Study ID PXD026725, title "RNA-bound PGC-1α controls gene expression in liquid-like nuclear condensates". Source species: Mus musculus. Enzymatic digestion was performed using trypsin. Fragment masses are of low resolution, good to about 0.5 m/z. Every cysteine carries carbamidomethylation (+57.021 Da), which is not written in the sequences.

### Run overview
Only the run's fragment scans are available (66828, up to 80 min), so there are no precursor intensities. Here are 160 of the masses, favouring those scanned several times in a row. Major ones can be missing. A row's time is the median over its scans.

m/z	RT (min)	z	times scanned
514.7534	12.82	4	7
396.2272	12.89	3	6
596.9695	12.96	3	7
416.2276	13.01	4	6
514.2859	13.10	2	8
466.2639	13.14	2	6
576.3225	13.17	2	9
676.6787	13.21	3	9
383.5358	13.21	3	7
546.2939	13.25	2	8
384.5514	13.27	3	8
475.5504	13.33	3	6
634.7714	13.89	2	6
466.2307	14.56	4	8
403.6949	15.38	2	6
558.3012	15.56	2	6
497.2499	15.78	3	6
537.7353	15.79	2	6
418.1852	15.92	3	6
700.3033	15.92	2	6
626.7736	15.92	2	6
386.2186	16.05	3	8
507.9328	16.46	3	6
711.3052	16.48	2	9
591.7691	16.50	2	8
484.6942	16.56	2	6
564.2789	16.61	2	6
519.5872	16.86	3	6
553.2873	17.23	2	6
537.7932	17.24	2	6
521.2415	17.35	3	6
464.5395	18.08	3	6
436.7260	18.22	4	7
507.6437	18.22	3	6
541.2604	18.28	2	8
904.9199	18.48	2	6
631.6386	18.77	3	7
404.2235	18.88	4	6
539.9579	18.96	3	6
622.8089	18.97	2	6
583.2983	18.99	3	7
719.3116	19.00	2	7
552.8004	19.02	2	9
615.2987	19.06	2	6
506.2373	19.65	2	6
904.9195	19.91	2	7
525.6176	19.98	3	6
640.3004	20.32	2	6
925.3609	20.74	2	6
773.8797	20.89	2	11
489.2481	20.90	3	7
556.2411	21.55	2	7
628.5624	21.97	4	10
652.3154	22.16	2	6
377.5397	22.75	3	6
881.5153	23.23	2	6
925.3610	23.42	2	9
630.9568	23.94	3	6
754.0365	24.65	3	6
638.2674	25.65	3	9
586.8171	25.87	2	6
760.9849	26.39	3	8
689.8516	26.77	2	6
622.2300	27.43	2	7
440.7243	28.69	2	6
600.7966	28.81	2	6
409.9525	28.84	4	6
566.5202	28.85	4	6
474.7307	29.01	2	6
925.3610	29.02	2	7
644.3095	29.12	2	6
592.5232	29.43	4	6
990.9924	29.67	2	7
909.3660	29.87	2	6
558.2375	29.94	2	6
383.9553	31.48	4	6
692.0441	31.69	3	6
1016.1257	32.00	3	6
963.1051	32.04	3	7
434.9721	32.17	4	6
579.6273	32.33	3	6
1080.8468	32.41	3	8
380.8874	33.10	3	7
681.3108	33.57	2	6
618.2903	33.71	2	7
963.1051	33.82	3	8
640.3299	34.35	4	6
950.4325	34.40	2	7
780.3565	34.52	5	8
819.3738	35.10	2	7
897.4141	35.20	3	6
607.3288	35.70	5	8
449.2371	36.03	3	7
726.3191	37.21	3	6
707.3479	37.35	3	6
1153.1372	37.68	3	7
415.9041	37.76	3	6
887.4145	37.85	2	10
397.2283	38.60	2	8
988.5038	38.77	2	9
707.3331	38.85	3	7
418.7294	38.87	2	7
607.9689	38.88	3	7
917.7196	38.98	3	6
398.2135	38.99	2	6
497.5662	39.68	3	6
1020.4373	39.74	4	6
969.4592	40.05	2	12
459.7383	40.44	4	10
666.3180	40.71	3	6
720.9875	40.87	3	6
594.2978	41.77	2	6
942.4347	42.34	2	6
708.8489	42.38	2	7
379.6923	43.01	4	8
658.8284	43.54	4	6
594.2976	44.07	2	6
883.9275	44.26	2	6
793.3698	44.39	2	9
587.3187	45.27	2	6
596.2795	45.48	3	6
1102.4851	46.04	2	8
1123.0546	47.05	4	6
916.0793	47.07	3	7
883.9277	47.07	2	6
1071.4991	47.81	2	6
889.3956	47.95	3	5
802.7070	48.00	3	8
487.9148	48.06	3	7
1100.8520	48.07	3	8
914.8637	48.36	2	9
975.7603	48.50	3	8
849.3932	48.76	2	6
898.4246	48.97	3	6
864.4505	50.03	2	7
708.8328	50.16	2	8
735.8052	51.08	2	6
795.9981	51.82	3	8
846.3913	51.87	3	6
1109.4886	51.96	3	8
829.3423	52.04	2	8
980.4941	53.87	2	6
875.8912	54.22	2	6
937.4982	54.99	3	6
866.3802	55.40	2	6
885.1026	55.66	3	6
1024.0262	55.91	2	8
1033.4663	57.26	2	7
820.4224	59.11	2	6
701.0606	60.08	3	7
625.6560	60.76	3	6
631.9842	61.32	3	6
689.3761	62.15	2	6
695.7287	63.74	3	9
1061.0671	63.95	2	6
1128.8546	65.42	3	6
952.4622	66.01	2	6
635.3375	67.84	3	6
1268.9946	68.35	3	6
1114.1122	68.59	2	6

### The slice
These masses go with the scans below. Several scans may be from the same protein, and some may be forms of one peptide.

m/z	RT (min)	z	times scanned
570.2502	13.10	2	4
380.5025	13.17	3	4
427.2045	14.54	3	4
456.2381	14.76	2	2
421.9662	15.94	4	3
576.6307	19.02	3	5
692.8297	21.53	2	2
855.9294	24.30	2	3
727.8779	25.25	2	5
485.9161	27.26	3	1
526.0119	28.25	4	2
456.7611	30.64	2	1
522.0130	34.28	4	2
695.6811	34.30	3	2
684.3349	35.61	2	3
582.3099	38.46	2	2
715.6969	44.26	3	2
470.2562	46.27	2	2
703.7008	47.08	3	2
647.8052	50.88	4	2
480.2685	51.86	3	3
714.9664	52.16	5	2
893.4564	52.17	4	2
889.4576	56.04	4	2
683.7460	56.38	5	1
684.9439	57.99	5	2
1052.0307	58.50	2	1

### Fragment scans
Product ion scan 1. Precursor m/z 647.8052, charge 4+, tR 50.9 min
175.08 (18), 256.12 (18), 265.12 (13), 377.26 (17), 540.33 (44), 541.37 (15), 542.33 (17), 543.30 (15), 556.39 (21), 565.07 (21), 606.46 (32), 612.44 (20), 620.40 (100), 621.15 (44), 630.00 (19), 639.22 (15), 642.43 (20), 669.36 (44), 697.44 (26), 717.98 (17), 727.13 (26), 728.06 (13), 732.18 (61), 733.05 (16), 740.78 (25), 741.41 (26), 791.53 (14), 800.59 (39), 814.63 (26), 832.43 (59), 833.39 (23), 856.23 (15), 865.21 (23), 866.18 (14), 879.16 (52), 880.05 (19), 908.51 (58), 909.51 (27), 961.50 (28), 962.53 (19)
First choice: EREQPPRFAQPGSFEYEYAMR
Conf.: 0.99
Other possibilities: none in contention
Source protein: Non-POU domain-containing octamer-binding protein (Nono, Q99K48)
Fragment matches:
175.08: y1
377.26: y3
540.33: y4
541.37: y4 13C
556.39: b9 2+
620.40: b10 2+
669.36: y5
697.44: b12 2+
732.18: b13-H2O 2+ or b18-H2O 3+
740.78: b13 2+
814.63: b14 2+
832.43: y6
833.39: y6 13C
879.16: b15 2+
961.50: y7
962.53: y7 13C

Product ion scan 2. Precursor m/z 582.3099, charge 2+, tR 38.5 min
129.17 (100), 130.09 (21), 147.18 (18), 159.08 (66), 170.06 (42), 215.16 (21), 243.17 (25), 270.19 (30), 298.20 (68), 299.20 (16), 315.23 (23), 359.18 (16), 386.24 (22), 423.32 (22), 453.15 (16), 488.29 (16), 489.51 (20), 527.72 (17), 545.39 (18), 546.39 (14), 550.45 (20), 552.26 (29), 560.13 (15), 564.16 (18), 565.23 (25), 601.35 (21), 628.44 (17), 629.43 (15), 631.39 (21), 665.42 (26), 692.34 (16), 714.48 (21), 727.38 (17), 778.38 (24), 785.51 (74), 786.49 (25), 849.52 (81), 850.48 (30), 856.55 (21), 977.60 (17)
First choice: WKALIEM(ox)EK
Conf.: 0.99
Other possibilities: none in contention
Source protein: Non-POU domain-containing octamer-binding protein (Nono, Q99K48)
Fragment matches:
129.17: y1-H2O
147.18: y1
298.20: b2-NH3
315.23: b2
386.24: b3
423.32: y3
489.51: y8 2+
552.26: y4
665.42: y5
778.38: y6
849.52: y7
850.48: y7 13C
977.60: y8

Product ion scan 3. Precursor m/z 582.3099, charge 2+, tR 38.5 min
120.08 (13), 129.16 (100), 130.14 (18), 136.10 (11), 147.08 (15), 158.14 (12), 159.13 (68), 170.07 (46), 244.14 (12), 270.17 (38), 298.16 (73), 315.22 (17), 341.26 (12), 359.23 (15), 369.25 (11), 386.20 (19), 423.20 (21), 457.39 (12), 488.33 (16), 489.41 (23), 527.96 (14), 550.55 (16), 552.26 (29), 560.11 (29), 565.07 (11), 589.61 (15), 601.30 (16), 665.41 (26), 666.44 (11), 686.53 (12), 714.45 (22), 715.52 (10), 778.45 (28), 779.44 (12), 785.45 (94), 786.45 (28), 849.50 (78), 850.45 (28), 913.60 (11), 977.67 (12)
The same precursor as scan 2 and at about the same time. The peaks in common include that scan's y1, y3, y4, y5, y6, y7, y8 and y8 2+.
First choice: WKALIEM(ox)EK
Conf.: 0.99
Other possibilities: none in contention
Source protein: Non-POU domain-containing octamer-binding protein (Nono, Q99K48)
Fragment matches:
129.16: y1-H2O
147.08: y1
298.16: b2-NH3
315.22: b2
369.25: b3-NH3
386.20: b3
423.20: y3
489.41: y8 2+
552.26: y4
665.41: y5
666.44: y5 13C
778.45: y6
779.44: y6 13C
849.50: y7
850.45: y7 13C
977.67: y8

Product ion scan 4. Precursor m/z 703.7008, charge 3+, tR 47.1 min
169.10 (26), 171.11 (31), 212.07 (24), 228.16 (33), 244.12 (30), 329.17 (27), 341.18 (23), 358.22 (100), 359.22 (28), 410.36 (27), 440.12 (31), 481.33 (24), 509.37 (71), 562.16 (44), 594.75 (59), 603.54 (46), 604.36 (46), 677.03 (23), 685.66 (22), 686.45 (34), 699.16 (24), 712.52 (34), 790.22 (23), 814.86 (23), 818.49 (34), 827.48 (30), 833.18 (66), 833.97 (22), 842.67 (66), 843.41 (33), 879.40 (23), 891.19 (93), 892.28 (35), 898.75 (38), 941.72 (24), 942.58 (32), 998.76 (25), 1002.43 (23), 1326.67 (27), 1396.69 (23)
First choice: IGGTPPAFNRPAPGAEFAPNK
Conf.: 0.90
Other possibilities: none in contention
Source protein: Non-POU domain-containing octamer-binding protein (Nono, Q99K48)
Fragment matches:
171.11: b2
228.16: b3
244.12: y2-NH3
329.17: b4
341.18: y3-NH3
358.22: y3
359.22: y3 13C
562.16: y16 3+
594.75: y17 3+
827.48: a9
842.67: y16 2+
891.19: y17 2+
941.72: y18 2+
998.76: y20 2+

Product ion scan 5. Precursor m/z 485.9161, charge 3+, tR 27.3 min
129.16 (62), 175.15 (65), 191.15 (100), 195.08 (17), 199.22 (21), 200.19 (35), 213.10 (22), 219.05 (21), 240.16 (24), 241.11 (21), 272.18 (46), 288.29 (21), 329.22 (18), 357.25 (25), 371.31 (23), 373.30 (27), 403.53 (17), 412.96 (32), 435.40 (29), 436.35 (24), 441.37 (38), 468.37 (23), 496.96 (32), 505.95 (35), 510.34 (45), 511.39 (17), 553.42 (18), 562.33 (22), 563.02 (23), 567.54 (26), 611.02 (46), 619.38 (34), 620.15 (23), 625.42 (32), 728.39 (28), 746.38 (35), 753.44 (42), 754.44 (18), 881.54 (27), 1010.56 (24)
First choice: AFNLEKQN(deam)HTPR
Conf.: 0.95
Other possibilities: none in contention
Source protein: Non-POU domain-containing octamer-binding protein (Nono, Q99K48)
Fragment matches:
175.15: y1
191.15: a2
219.05: b2
272.18: y2
373.30: y3
441.37: y7 2+
505.95: y8 2+
510.34: y4
511.39: y4 13C
553.42: y9-H2O 2+
562.33: y9 2+
619.38: y10 2+
625.42: y5
753.44: y6
754.44: y6 13C
881.54: y7
1010.56: y8

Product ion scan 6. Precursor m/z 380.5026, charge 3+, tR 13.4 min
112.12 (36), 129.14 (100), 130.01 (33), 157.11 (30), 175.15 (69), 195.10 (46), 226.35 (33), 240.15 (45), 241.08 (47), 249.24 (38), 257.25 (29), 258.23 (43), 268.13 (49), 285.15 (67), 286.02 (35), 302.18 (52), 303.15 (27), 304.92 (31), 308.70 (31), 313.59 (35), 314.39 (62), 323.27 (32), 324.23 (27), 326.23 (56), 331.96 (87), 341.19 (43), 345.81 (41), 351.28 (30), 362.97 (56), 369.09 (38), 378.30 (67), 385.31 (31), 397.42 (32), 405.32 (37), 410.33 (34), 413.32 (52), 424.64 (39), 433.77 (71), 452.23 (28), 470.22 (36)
First choice: QQEEM(ox)M(ox)RR
Conf.: 0.90
Other possibilities: none in contention
Source protein: Non-POU domain-containing octamer-binding protein (Nono, Q99K48)
Fragment matches:
157.11: y1-H2O
175.15: y1
257.25: b2
258.23: b4 2+
405.32: b6 2+

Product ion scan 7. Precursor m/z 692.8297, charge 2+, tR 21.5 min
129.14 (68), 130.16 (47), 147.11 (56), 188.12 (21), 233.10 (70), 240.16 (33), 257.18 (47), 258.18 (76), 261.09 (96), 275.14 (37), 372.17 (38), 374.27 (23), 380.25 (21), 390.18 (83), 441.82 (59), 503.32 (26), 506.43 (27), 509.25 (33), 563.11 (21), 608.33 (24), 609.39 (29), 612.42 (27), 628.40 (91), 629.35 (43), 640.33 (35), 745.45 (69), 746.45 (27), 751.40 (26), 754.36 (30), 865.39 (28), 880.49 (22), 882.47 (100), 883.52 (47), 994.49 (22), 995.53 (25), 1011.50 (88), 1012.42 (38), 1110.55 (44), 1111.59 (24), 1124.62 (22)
First choice: MEELHNQEVQK
Conf.: 0.99
Other possibilities: none in contention
Source protein: Non-POU domain-containing octamer-binding protein (Nono, Q99K48)
Fragment matches:
129.14: y1-H2O
147.11: y1
233.10: a2
257.18: y2-H2O
261.09: b2
275.14: y2
372.17: b3-H2O
374.27: y3
390.18: b3
441.82: y7 2+ or b7 2+
503.32: y4 or b4
506.43: b8 2+
563.11: y9 2+
612.42: a5
640.33: b5
745.45: y6
746.45: y6 13C
754.36: b6
865.39: b7-NH3
882.47: y7
883.52: y7 13C
994.49: b8-NH3
995.53: y8
1011.50: b8
1012.42: b8 13C
1110.55: b9
1111.59: b9 13C
1124.62: y9

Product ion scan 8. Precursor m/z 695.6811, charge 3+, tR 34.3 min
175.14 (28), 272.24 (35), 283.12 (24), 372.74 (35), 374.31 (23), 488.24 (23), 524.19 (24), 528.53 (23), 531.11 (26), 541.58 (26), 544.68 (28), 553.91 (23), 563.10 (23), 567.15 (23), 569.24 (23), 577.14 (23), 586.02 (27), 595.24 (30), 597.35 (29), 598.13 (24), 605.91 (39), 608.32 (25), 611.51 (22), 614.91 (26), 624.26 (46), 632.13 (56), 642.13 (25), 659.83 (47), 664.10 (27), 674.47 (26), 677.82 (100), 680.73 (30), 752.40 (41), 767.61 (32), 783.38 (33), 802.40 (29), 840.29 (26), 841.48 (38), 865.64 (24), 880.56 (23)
First choice: (ac)-MQSNKAFNLEKQNHTPR
Conf.: 0.90
Other possibilities: none in contention
Source protein: Non-POU domain-containing octamer-binding protein (Nono, Q99K48)
Fragment matches:
175.14: y1
272.24: y2
488.24: b12 3+
528.53: y13 3+
624.26: y5
752.40: y6
880.56: y7

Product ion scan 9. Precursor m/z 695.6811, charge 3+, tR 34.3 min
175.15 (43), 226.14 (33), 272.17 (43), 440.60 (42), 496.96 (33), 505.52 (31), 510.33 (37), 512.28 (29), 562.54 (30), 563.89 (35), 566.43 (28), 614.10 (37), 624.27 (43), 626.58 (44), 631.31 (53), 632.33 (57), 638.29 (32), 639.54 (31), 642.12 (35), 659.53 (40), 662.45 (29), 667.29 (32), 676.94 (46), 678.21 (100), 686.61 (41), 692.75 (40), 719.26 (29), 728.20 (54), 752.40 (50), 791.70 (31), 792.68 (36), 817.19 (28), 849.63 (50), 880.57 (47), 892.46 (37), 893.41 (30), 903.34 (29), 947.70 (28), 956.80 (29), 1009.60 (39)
Same precursor as scan 8 and at about the same time. Recurring here: scan 8's y1, y2, y5, y6 and y7.
First choice: (ac)-MQSNKAFNLEKQNHTPR
Conf.: 0.99
Other possibilities: none in contention
Source protein: Non-POU domain-containing octamer-binding protein (Nono, Q99K48)
Fragment matches:
175.15: y1
272.17: y2
505.52: y8 2+
510.33: y4
566.43: y14 3+
624.27: y5
631.31: b5
667.29: b11 2+
692.75: y11 2+
719.26: y12-H2O 2+ or y12-NH3 2+
728.20: y12 2+
752.40: y6
880.57: y7
892.46: y15 2+
947.70: y16-H2O 2+ or b16-NH3 2+
956.80: y16 2+
1009.60: y8

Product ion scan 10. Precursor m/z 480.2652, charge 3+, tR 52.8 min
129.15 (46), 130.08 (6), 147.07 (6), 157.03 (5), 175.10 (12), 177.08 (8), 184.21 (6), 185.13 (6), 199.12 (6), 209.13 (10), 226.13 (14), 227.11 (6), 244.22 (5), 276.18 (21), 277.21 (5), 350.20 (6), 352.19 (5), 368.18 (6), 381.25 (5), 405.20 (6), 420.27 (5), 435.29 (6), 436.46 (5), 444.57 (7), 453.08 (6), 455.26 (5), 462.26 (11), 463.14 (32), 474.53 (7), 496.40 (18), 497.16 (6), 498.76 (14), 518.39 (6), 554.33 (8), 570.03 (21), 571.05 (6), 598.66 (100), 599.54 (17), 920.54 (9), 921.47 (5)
First choice: DKGFGFIRLETR
Conf.: 0.95
Other possibilities: none in contention
Source protein: Non-POU domain-containing octamer-binding protein (Nono, Q99K48)
Fragment matches:
157.03: y1-H2O
175.10: y1
226.13: b2-H2O
244.22: b2
276.18: y2
405.20: y3
474.53: p-H2O 3+
496.40: y8 2+
518.39: y4
570.03: y9 2+
598.66: y10 2+

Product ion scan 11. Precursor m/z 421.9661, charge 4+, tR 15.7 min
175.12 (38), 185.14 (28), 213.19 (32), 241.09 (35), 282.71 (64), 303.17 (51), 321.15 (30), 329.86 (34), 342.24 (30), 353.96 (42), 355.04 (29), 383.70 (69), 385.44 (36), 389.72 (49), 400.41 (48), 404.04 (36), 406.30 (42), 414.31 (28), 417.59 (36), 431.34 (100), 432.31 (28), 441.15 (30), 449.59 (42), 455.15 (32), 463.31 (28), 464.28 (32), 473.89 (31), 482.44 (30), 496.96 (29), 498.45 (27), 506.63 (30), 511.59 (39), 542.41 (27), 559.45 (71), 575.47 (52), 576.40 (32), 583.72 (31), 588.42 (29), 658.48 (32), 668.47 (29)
First choice: M(ox)EELHNQEVQKRK
Conf.: 0.99
Other possibilities: none in contention
Source protein: Non-POU domain-containing octamer-binding protein (Nono, Q99K48)
Fragment matches:
303.17: y2
406.30: b3
414.31: y3-NH3
417.59: p-H2O 4+
431.34: y3
432.31: y3 13C
542.41: y4-NH3
559.45: y4
583.72: y9 2+
658.48: y5

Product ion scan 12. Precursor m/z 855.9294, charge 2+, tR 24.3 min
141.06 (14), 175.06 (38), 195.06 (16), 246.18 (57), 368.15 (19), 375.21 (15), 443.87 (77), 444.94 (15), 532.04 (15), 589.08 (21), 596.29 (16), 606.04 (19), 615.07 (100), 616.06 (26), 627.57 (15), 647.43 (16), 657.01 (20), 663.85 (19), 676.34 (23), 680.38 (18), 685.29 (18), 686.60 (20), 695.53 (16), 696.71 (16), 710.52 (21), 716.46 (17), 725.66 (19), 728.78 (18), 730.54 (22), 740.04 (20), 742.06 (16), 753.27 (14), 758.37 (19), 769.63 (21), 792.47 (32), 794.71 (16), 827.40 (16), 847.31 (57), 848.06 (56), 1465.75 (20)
First choice: (pyro)-QQQDQVDRNIKEAR
Conf.: 0.99
Other possibilities: none in contention
Source protein: Non-POU domain-containing octamer-binding protein (Nono, Q99K48)
Fragment matches:
175.06: y1
246.18: y2
368.15: b3
375.21: y3
443.87: y7 2+
606.04: y10-H2O 2+
615.07: y10 2+
710.52: b6
730.54: y6
847.31: p-H2O 2+
1465.75: b12

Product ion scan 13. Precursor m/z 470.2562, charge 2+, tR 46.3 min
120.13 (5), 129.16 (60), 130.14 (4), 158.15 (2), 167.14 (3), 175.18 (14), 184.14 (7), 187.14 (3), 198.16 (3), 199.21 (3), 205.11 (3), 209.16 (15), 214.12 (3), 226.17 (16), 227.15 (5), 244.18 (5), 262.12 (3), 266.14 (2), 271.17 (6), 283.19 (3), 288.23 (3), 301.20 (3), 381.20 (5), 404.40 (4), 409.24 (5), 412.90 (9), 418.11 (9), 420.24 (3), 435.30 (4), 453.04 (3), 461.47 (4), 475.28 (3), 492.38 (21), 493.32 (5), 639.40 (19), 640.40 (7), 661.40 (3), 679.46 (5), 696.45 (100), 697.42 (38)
First choice: DKGFGFIR
Conf.: 0.99
Other possibilities: none in contention
Source protein: Non-POU domain-containing octamer-binding protein (Nono, Q99K48)
Fragment matches:
120.13: imm(F)
158.15: y1-NH3
175.18: y1
226.17: b2-H2O
244.18: b2
271.17: y2-NH3
283.19: b3-H2O
288.23: y2
301.20: b3
412.90: y7 2+
420.24: a4
435.30: y3
475.28: y4-NH3
492.38: y4
493.32: y4 13C
639.40: y5
640.40: y5 13C
679.46: y6-NH3
696.45: y6
697.42: y6 13C

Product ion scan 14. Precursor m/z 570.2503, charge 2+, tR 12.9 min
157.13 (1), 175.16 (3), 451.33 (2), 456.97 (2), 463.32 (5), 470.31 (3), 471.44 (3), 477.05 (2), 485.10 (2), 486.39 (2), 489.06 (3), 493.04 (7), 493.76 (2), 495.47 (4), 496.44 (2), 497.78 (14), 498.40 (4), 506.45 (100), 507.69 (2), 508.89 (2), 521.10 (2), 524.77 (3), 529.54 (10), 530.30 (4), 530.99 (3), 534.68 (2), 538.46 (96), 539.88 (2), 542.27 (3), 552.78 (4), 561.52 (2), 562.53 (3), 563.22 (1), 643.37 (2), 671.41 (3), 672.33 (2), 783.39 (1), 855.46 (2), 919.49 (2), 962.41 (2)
First choice: no peptide assigned

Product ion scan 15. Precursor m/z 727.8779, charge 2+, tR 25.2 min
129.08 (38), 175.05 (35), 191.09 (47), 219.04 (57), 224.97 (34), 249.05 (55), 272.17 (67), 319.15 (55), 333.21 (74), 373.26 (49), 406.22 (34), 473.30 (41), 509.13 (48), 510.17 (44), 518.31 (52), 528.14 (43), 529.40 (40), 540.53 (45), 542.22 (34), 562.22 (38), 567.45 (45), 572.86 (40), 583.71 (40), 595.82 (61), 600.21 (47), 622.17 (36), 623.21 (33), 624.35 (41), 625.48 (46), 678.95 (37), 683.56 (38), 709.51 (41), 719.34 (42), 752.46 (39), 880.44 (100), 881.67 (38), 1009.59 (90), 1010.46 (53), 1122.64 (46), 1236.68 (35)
Compared with scan 5, this peptide measures about 0.99 Da lighter. Shared peaks include scan 5's b2, y1, y2 and y3.
First choice: AFNLEKQNHTPR
Conf.: 0.99
Other possibilities: none in contention
Source protein: Non-POU domain-containing octamer-binding protein (Nono, Q99K48)
Fragment matches:
175.05: y1
191.09: a2
219.04: b2
272.17: y2
333.21: b3
373.26: y3
473.30: b8 2+
624.35: y5
752.46: y6
880.44: y7
1009.59: y8
1010.46: y8 13C
1122.64: y9
1236.68: y10

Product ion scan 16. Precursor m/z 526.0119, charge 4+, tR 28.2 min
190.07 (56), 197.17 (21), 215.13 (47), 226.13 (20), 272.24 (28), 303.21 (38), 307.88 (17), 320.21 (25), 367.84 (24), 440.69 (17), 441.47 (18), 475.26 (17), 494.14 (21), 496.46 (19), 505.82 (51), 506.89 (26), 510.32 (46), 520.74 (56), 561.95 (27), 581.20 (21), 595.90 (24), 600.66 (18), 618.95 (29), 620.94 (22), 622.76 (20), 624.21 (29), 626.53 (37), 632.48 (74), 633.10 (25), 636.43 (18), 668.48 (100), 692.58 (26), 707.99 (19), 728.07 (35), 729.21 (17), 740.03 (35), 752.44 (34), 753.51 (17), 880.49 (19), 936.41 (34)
Relative to scan 8, this peptide measures about 16.00 Da heavier. Shared peaks include that scan's y2, y5, y6 and y7.
First choice: (ac)-M(ox)QSNKAFNLEKQNHTPR
Conf.: 0.99
Other possibilities: none in contention
Source protein: Non-POU domain-containing octamer-binding protein (Nono, Q99K48)
Fragment matches:
190.07: b1
272.24: y2
440.69: y7 2+
496.46: y8-H2O 2+
510.32: y4
561.95: y9 2+
618.95: y10 2+
624.21: y5
692.58: y11 2+
728.07: y12 2+
752.44: y6
753.51: y6 13C
880.49: y7

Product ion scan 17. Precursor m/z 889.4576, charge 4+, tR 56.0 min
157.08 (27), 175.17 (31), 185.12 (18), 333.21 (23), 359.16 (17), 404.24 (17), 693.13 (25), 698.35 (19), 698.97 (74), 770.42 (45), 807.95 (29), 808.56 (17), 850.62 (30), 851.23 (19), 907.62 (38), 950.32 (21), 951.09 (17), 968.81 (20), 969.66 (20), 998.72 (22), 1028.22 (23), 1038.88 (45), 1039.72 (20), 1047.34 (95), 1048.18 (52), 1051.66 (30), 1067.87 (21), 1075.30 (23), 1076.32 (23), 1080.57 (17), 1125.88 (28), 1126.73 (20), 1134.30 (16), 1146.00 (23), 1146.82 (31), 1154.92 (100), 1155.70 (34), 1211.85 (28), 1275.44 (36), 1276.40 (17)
First choice: FGQAATMEGIGAIGGTPPAFNRPAPGAEFAPNKRR
Conf.: 0.90
Other possibilities: none in contention
Source protein: Non-POU domain-containing octamer-binding protein (Nono, Q99K48)
Fragment matches:
157.08: y1-H2O
175.17: y1
333.21: b3
404.24: b4
770.42: y22 3+
807.95: y23 3+
850.62: y25 3+
907.62: y27 3+
950.32: y17 2+ or y28 3+
998.72: y18 2+
1047.34: y19 2+
1051.66: y31 3+
1075.30: y32 3+
1154.92: y22 2+
1275.44: y25 2+

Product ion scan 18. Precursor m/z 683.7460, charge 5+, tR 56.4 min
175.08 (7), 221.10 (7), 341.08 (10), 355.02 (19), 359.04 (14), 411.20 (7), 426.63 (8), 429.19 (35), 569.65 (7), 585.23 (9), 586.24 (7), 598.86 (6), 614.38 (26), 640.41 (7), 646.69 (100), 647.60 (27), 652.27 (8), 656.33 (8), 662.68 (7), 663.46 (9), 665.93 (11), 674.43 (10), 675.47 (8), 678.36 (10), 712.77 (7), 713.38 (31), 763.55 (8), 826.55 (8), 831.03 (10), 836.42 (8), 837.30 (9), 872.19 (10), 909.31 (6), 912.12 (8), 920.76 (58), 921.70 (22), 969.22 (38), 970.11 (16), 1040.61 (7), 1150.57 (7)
First choice: FGQAATM(ox)EGIGAIGGTPPAFNRPAPGAEFAPNKR
Conf.: 0.60
Other possibilities: none in contention
Source protein: Non-POU domain-containing octamer-binding protein (Nono, Q99K48), if the peptide is right
Fragment matches:
175.08: y1
585.23: y5
614.38: y17 3+
646.69: y18 3+
837.30: b18 2+
872.19: y16 2+ or b19 2+
909.31: b9
920.76: y17 2+
969.22: y18 2+
1150.57: b12

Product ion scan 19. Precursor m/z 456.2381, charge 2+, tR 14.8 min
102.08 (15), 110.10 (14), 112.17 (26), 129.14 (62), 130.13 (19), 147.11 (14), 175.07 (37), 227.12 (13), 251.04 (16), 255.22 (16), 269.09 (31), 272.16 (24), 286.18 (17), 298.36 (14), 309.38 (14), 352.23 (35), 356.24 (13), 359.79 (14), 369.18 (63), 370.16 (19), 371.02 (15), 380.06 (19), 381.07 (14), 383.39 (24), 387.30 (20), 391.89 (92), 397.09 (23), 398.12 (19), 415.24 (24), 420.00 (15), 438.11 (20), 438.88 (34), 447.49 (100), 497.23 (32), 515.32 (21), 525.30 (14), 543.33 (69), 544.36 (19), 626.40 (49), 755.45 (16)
First choice: EREQPPR
Conf.: 0.95
Other possibilities: none in contention
Source protein: Non-POU domain-containing octamer-binding protein (Nono, Q99K48) (or a close relative)
Fragment matches:
102.08: a1
175.07: y1
255.22: y2-NH3
269.09: b2-NH3
272.16: y2
286.18: b2
369.18: y3
370.16: y3 13C
387.30: a3
391.89: y6 2+
397.09: b3-H2O
415.24: b3
447.49: p-H2O 2+
497.23: y4
525.30: b4-H2O
543.33: b4
544.36: b4 13C
626.40: y5

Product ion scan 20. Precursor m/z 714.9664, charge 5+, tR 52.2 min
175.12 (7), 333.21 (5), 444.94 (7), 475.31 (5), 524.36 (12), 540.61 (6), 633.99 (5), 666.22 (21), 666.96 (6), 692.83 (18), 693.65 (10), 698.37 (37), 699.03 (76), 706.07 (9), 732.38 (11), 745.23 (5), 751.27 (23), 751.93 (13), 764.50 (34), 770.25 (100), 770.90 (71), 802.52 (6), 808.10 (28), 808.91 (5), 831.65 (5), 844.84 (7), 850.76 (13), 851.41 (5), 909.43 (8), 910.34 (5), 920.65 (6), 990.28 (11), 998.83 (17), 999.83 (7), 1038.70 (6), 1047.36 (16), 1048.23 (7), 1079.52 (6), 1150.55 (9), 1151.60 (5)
Against scan 17, the neutral mass is about 15.99 Da heavier. The peaks in common include that scan's b3, y1, y18 2+, y19 2+, y22 3+, y23 3+ and y25 3+.
First choice: FGQAATM(ox)EGIGAIGGTPPAFNRPAPGAEFAPNKRR
Conf.: 0.90
Other possibilities: none in contention
Source protein: Non-POU domain-containing octamer-binding protein (Nono, Q99K48)
Fragment matches:
175.12: y1
333.21: b3
444.94: y7 2+
475.31: b5
633.99: y17 3+
666.22: y18 3+
698.37: y19 3+
706.07: y13 2+
732.38: y20 3+
751.27: y21 3+
770.25: y22 3+
808.10: y23 3+
831.65: y24 3+
850.76: y25 3+
909.43: b9
910.34: b9 13C
998.83: y18 2+
1047.36: y19 2+
1079.52: b11
1150.55: b12
1151.60: b12 13C

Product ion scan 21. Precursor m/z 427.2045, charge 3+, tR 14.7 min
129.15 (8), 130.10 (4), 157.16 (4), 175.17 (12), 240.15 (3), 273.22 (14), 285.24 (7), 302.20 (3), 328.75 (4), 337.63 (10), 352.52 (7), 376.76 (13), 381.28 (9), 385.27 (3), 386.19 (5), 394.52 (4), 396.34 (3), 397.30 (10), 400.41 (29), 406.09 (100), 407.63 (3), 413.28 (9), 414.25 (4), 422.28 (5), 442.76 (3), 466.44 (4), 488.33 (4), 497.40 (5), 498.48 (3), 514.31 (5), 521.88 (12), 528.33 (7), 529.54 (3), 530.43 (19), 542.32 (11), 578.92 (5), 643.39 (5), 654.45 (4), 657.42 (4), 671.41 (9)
First choice: RQQEEMM(ox)RR
Conf.: 0.50
Other possibilities: RQQEEM(ox)MRR - 0.50
Positional isomers that this scan does not fully resolve.
Source protein: Non-POU domain-containing octamer-binding protein (Nono, Q99K48)
Fragment matches, taking the likeliest candidate:
129.15: a1
157.16: y1-H2O
175.17: y1
285.24: b2
385.27: a3
396.34: b3-NH3
413.28: b3
542.32: b4
671.41: b5

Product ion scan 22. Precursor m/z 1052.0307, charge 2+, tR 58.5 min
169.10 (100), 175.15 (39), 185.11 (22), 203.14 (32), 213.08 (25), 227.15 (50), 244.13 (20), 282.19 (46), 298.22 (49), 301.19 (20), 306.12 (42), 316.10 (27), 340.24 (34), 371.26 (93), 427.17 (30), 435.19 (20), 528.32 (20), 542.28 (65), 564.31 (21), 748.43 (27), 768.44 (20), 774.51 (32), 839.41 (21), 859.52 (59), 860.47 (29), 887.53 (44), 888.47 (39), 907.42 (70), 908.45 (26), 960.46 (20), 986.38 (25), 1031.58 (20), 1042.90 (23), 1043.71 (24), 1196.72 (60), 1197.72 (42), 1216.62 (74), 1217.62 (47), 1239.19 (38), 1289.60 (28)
First choice: SRLFVGNLPPDITEEEMR
Conf.: 0.90
Other possibilities: none in contention
Source protein: Non-POU domain-containing octamer-binding protein (Nono, Q99K48)
Fragment matches:
175.15: y1
227.15: b2-NH3
244.13: b2
306.12: y2
340.24: b3-NH3
435.19: y3
564.31: y4
774.51: b7
859.52: a8
887.53: b8
907.42: y7
908.45: y7 13C
1042.90: p-H2O 2+
1196.72: b11
1197.72: b11 13C
1216.62: y10
1217.62: y10 13C

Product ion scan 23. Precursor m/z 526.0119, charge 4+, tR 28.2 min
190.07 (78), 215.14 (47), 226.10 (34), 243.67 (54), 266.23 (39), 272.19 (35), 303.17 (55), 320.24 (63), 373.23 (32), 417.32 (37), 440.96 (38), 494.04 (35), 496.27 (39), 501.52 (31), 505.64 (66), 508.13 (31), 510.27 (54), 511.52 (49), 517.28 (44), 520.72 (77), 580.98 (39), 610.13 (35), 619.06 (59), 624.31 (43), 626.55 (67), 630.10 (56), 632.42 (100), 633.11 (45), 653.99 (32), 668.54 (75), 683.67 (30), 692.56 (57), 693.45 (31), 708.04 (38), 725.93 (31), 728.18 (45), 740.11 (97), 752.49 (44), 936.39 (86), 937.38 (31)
The same precursor as scan 16 and at about the same time. Recurring here: scan 16's b1, y2, y4, y5, y6, y10 2+, y11 2+ and y12 2+.
First choice: (ac)-M(ox)QSNKAFNLEKQNHTPR
Conf.: 0.99
Other possibilities: none in contention
Source protein: Non-POU domain-containing octamer-binding protein (Nono, Q99K48)
Fragment matches:
190.07: b1
272.19: y2
373.23: y3
505.64: y8 2+
510.27: y4
619.06: y10 2+
624.31: y5
692.56: y11 2+
728.18: y12 2+
752.49: y6

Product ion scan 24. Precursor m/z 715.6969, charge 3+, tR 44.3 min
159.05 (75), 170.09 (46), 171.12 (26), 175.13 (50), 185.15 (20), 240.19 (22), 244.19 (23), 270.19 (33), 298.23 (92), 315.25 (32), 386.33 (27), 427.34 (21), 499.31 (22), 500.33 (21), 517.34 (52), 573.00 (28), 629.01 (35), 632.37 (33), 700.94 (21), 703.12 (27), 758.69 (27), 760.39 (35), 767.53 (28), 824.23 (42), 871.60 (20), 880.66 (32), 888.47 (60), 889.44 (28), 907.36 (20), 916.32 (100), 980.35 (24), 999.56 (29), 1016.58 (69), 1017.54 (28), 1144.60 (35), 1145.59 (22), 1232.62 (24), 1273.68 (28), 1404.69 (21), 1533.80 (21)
Relative to scan 2, the neutral mass is about 981.46 Da heavier. Shared peaks include that scan's b2 and b3. Moved by the same mass, divided by the ion's charge: scan 2's y3 to 1404.69 (y11 here), y4 to 1533.80 (y12 here), y8 2+ to 980.35 (y16 2+ here).
First choice: WKALIEMEKQQQDQVDR
Conf.: 0.99
Other possibilities: none in contention
Source protein: Non-POU domain-containing octamer-binding protein (Nono, Q99K48)
Fragment matches:
159.05: imm(W)
175.13: y1
298.23: b2-NH3
315.25: b2
386.33: b3
499.31: b4
517.34: y4
573.00: y9 2+
632.37: y5
703.12: y11 2+
760.39: y6
767.53: y12 2+
824.23: y13 2+
871.60: y14-H2O 2+ or y7-NH3
880.66: y14 2+
888.47: y7
889.44: y7 13C
916.32: y15 2+
980.35: y16 2+
999.56: y8-NH3
1016.58: y8
1017.54: y8 13C
1144.60: y9
1145.59: y9 13C
1273.68: y10
1404.69: y11
1533.80: y12

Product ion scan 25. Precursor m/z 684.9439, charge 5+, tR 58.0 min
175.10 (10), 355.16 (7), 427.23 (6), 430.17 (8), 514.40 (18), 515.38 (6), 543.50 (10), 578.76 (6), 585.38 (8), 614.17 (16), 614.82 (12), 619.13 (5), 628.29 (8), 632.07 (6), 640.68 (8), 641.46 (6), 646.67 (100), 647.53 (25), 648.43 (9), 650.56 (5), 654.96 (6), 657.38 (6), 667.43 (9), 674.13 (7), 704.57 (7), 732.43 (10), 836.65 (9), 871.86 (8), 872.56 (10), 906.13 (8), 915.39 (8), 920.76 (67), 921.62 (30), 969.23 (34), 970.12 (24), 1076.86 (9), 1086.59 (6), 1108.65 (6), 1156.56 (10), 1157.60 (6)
First choice: FGQAATMEGIGAIGGTPPAFNRPAPGAEFAPNKR and a sodium ion in place of a proton (+21.982 Da), position not fixed by the fragments
Conf.: 0.40
Other possibilities: none in contention
Source protein: Non-POU domain-containing octamer-binding protein (Nono, Q99K48), if the peptide is right
Fragment matches:
175.10: y1
514.40: y4
515.38: y4 13C
543.50: b11 2+
585.38: y5
614.17: y17 3+
646.67: y18 3+
732.43: y6
836.65: y15 2+
915.39: b9
920.76: y17 2+
969.23: y18 2+
1076.86: y21 2+
1086.59: y10
1156.56: b12

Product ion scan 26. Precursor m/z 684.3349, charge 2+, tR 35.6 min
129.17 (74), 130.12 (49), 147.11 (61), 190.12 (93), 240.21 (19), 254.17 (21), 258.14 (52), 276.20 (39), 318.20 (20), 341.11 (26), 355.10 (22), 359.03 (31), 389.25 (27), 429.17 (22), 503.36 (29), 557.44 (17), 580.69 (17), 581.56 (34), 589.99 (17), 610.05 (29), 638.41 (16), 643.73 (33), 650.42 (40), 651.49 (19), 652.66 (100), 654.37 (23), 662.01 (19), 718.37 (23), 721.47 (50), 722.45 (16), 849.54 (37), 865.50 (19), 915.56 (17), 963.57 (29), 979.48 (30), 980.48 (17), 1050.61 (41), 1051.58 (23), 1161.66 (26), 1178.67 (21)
First choice: (ac)-M(ox)QSNKAFNLEK
Conf.: 0.99
Other possibilities: none in contention
Source protein: Non-POU domain-containing octamer-binding protein (Nono, Q99K48)
Fragment matches:
129.17: y1-H2O
147.11: y1
190.12: b1
258.14: y2-H2O
276.20: y2
318.20: b2
389.25: y3
503.36: y4
589.99: y10 2+
650.42: y5
651.49: y5 13C
718.37: b6
721.47: y6
722.45: y6 13C
849.54: y7
865.50: b7
963.57: y8
979.48: b8
980.48: b8 13C
1050.61: y9
1051.58: y9 13C
1161.66: y10-NH3
1178.67: y10

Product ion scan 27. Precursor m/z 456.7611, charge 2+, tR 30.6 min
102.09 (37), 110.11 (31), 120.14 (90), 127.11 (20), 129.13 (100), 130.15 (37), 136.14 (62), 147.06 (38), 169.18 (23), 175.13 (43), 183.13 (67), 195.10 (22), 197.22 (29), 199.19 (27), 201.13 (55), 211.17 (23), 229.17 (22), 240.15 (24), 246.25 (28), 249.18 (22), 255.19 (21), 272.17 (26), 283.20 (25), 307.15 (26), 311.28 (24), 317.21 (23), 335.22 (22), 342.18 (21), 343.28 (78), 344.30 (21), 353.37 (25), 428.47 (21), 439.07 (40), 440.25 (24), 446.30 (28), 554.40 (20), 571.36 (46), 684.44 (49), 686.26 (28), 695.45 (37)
First choice: EVLNNPVK
Conf.: 0.85
Other possibilities: none in contention
Source protein: Pre-mRNA-splicing factor CWC25 homolog (Cwc25, Q9DBF7)
Fragment matches:
102.09: a1
129.13: y1-H2O
147.06: y1
201.13: a2
211.17: b2-H2O
229.17: b2
246.25: y2
342.18: b3
343.28: y3
571.36: y5
684.44: y6

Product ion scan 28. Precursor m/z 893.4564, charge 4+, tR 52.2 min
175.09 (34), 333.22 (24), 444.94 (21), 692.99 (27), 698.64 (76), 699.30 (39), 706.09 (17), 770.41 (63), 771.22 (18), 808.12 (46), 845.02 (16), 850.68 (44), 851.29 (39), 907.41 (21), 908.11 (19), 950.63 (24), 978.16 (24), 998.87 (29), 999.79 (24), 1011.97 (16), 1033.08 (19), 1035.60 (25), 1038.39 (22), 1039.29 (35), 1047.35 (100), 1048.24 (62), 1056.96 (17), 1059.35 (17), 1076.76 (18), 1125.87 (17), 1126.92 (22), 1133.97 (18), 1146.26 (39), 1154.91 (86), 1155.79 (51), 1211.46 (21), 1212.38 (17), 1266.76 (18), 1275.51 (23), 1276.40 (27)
Same neutral mass as scan 20, in a different charge state and at about the same time. The peaks in common include that scan's y1, y7 2+, y18 2+, y19 2+, y19 3+, y22 3+, y23 3+ and y25 3+.
First choice: FGQAATM(ox)EGIGAIGGTPPAFNRPAPGAEFAPNKRR
Conf.: 0.90
Other possibilities: none in contention
Source protein: Non-POU domain-containing octamer-binding protein (Nono, Q99K48)
Fragment matches:
175.09: y1
333.22: b3
444.94: y7 2+
698.64: y19 3+
770.41: y22 3+
808.12: y23 3+
850.68: y25 3+
907.41: y27 3+
998.87: y18 2+
1033.08: y30 3+
1047.35: y19 2+
1056.96: y31 3+
1125.87: y21 2+
1154.91: y22 2+
1211.46: y23 2+
1275.51: y25 2+

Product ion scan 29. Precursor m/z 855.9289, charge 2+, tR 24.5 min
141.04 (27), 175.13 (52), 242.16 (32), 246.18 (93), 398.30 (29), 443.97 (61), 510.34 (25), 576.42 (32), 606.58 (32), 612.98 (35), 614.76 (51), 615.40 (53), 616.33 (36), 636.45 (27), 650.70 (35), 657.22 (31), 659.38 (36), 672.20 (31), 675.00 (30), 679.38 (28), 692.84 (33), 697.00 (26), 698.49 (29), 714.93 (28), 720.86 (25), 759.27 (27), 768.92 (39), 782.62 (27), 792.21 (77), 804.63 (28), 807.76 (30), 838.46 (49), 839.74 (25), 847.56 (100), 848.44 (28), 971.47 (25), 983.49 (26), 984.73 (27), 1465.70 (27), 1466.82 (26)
The same precursor as scan 12 and at about the same time. The peaks in common include that scan's b12, y1, y2, y7 2+ and y10 2+.
First choice: (pyro)-QQQDQVDRNIKEAR
Conf.: 0.90
Other possibilities: none in contention
Source protein: Non-POU domain-containing octamer-binding protein (Nono, Q99K48)
Fragment matches:
175.13: y1
246.18: y2
443.97: y7 2+
614.76: y10 2+
672.20: y11 2+
768.92: b13 2+
983.49: y8-H2O
1465.70: b12
1466.82: b12 13C

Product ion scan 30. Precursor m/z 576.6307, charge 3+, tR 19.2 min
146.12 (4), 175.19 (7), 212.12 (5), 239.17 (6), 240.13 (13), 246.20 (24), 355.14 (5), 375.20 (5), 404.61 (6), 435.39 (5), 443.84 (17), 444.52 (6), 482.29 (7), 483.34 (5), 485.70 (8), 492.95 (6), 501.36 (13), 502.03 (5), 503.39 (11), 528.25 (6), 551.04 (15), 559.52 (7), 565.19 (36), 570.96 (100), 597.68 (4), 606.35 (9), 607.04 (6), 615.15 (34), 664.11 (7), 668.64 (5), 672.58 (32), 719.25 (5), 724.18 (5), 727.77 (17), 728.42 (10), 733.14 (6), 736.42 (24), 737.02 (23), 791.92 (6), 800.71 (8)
Against scan 12, this peptide measures about 17.03 Da heavier. The peaks in common include that scan's y1, y2, y3, y7 2+ and y10 2+.
First choice: QQQDQVDRNIKEAR
Conf.: 0.99
Other possibilities: none in contention
Source protein: Non-POU domain-containing octamer-binding protein (Nono, Q99K48)
Fragment matches:
175.19: y1
239.17: b2-H2O
240.13: b2-NH3
246.20: y2
375.20: y3
443.84: y7 2+
482.29: b4-H2O
501.36: y8 2+
503.39: y4
551.04: y9 2+
570.96: p-H2O 3+
615.15: y10 2+
672.58: y11 2+
736.42: y12 2+
800.71: y13 2+

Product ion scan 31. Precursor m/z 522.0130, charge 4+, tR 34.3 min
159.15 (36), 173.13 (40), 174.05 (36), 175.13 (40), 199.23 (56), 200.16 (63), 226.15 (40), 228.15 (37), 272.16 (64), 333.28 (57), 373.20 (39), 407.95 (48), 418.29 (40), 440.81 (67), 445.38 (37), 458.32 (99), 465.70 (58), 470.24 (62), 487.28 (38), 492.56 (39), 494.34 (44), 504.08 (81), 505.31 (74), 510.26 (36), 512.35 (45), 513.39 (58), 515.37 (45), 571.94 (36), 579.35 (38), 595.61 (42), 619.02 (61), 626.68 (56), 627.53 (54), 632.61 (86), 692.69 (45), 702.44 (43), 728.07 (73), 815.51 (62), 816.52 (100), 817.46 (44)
Same neutral mass as scan 9, at another charge and at about the same time. The peaks in common include that scan's y1, y2, y4, y11 2+ and y12 2+.
First choice: (ac)-MQSNKAFNLEKQNHTPR
Conf.: 0.99
Other possibilities: none in contention
Source protein: Non-POU domain-containing octamer-binding protein (Nono, Q99K48)
Fragment matches:
175.13: y1
272.16: y2
373.20: y3
510.26: y4
595.61: y15 3+
619.02: y10 2+
692.69: y11 2+
702.44: b6
728.07: y12 2+

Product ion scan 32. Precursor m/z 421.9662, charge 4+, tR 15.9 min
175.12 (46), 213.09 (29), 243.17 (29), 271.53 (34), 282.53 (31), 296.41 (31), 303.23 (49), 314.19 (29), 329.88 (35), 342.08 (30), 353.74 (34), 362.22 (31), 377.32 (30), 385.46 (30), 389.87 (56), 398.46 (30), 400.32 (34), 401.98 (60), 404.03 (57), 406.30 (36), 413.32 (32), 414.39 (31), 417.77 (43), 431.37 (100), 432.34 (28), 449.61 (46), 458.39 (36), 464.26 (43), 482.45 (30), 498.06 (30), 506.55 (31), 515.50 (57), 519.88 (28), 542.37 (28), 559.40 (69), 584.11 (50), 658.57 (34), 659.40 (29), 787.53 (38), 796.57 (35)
Same precursor as scan 11 and at about the same time. The peaks in common include that scan's y2, y3, y4, y5 and y9 2+.
First choice: M(ox)EELHNQEVQKRK
Conf.: 0.99
Other possibilities: none in contention
Source protein: Non-POU domain-containing octamer-binding protein (Nono, Q99K48)
Fragment matches:
303.23: y2
389.87: y9 3+
413.32: y3-H2O
417.77: p-H2O 4+
431.37: y3
432.34: y3 13C
458.39: y7 2+
515.50: y8 2+
542.37: y4-NH3
559.40: y4
584.11: y9 2+
658.57: y5
787.53: y6

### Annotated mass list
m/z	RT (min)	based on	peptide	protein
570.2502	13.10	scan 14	unknown	-
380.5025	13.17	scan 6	QQEEM(ox)M(ox)RR	Nono
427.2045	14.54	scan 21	RQQEEMM(ox)RR (site uncertain)	Nono
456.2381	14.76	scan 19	EREQPPR	Nono (or a close relative)
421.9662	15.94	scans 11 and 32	M(ox)EELHNQEVQKRK	Nono
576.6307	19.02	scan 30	QQQDQVDRNIKEAR	Nono
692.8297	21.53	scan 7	MEELHNQEVQK	Nono
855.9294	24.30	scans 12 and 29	(pyro)-QQQDQVDRNIKEAR	Nono
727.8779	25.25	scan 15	AFNLEKQNHTPR	Nono
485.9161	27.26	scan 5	AFNLEKQN(deam)HTPR	Nono
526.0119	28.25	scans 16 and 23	(ac)-M(ox)QSNKAFNLEKQNHTPR	Nono
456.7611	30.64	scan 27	EVLNNPVK	Cwc25
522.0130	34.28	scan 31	(ac)-MQSNKAFNLEKQNHTPR	Nono
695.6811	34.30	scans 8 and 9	(ac)-MQSNKAFNLEKQNHTPR	Nono
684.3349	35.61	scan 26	(ac)-M(ox)QSNKAFNLEK	Nono
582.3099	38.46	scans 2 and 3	WKALIEM(ox)EK	Nono
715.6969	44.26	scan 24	WKALIEMEKQQQDQVDR	Nono
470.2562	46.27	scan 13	DKGFGFIR	Nono
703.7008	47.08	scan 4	IGGTPPAFNRPAPGAEFAPNK	Nono
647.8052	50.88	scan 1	EREQPPRFAQPGSFEYEYAMR	Nono
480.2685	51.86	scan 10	DKGFGFIRLETR	Nono
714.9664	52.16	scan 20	FGQAATM(ox)EGIGAIGGTPPAFNRPAPGAEFAPNKRR	Nono
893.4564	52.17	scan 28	FGQAATM(ox)EGIGAIGGTPPAFNRPAPGAEFAPNKRR	Nono
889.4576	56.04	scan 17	FGQAATMEGIGAIGGTPPAFNRPAPGAEFAPNKRR	Nono
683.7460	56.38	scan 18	FGQAATM(ox)EGIGAIGGTPPAFNRPAPGAEFAPNKR (uncertain)	Nono, if the peptide is right
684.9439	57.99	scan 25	FGQAATMEGIGAIGGTPPAFNRPAPGAEFAPNKR with a sodium ion in place of a proton (+21.982 Da); the site is not settled (only a guess)	Nono, if the peptide is right
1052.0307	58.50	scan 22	SRLFVGNLPPDITEEEMR	Nono

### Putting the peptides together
- Scans 1, 2, 3, 4, 5, 6, 7, 8, 9, 10, 11, 12, 13, 15, 16, 17, 19, 20, 21, 22, 23, 24, 26, 28, 29, 30, 31 and 32: 17 peptides of Non-POU domain-containing octamer-binding protein (Nono, Q99K48). These scans cover residues 1-17, 76-93, 110-121, 252-295, 328-340, 359-367 and 437-471 of its 473 residues. 1 of the peptides could also come from a close relative. Scans 18 and 25 may belong here too.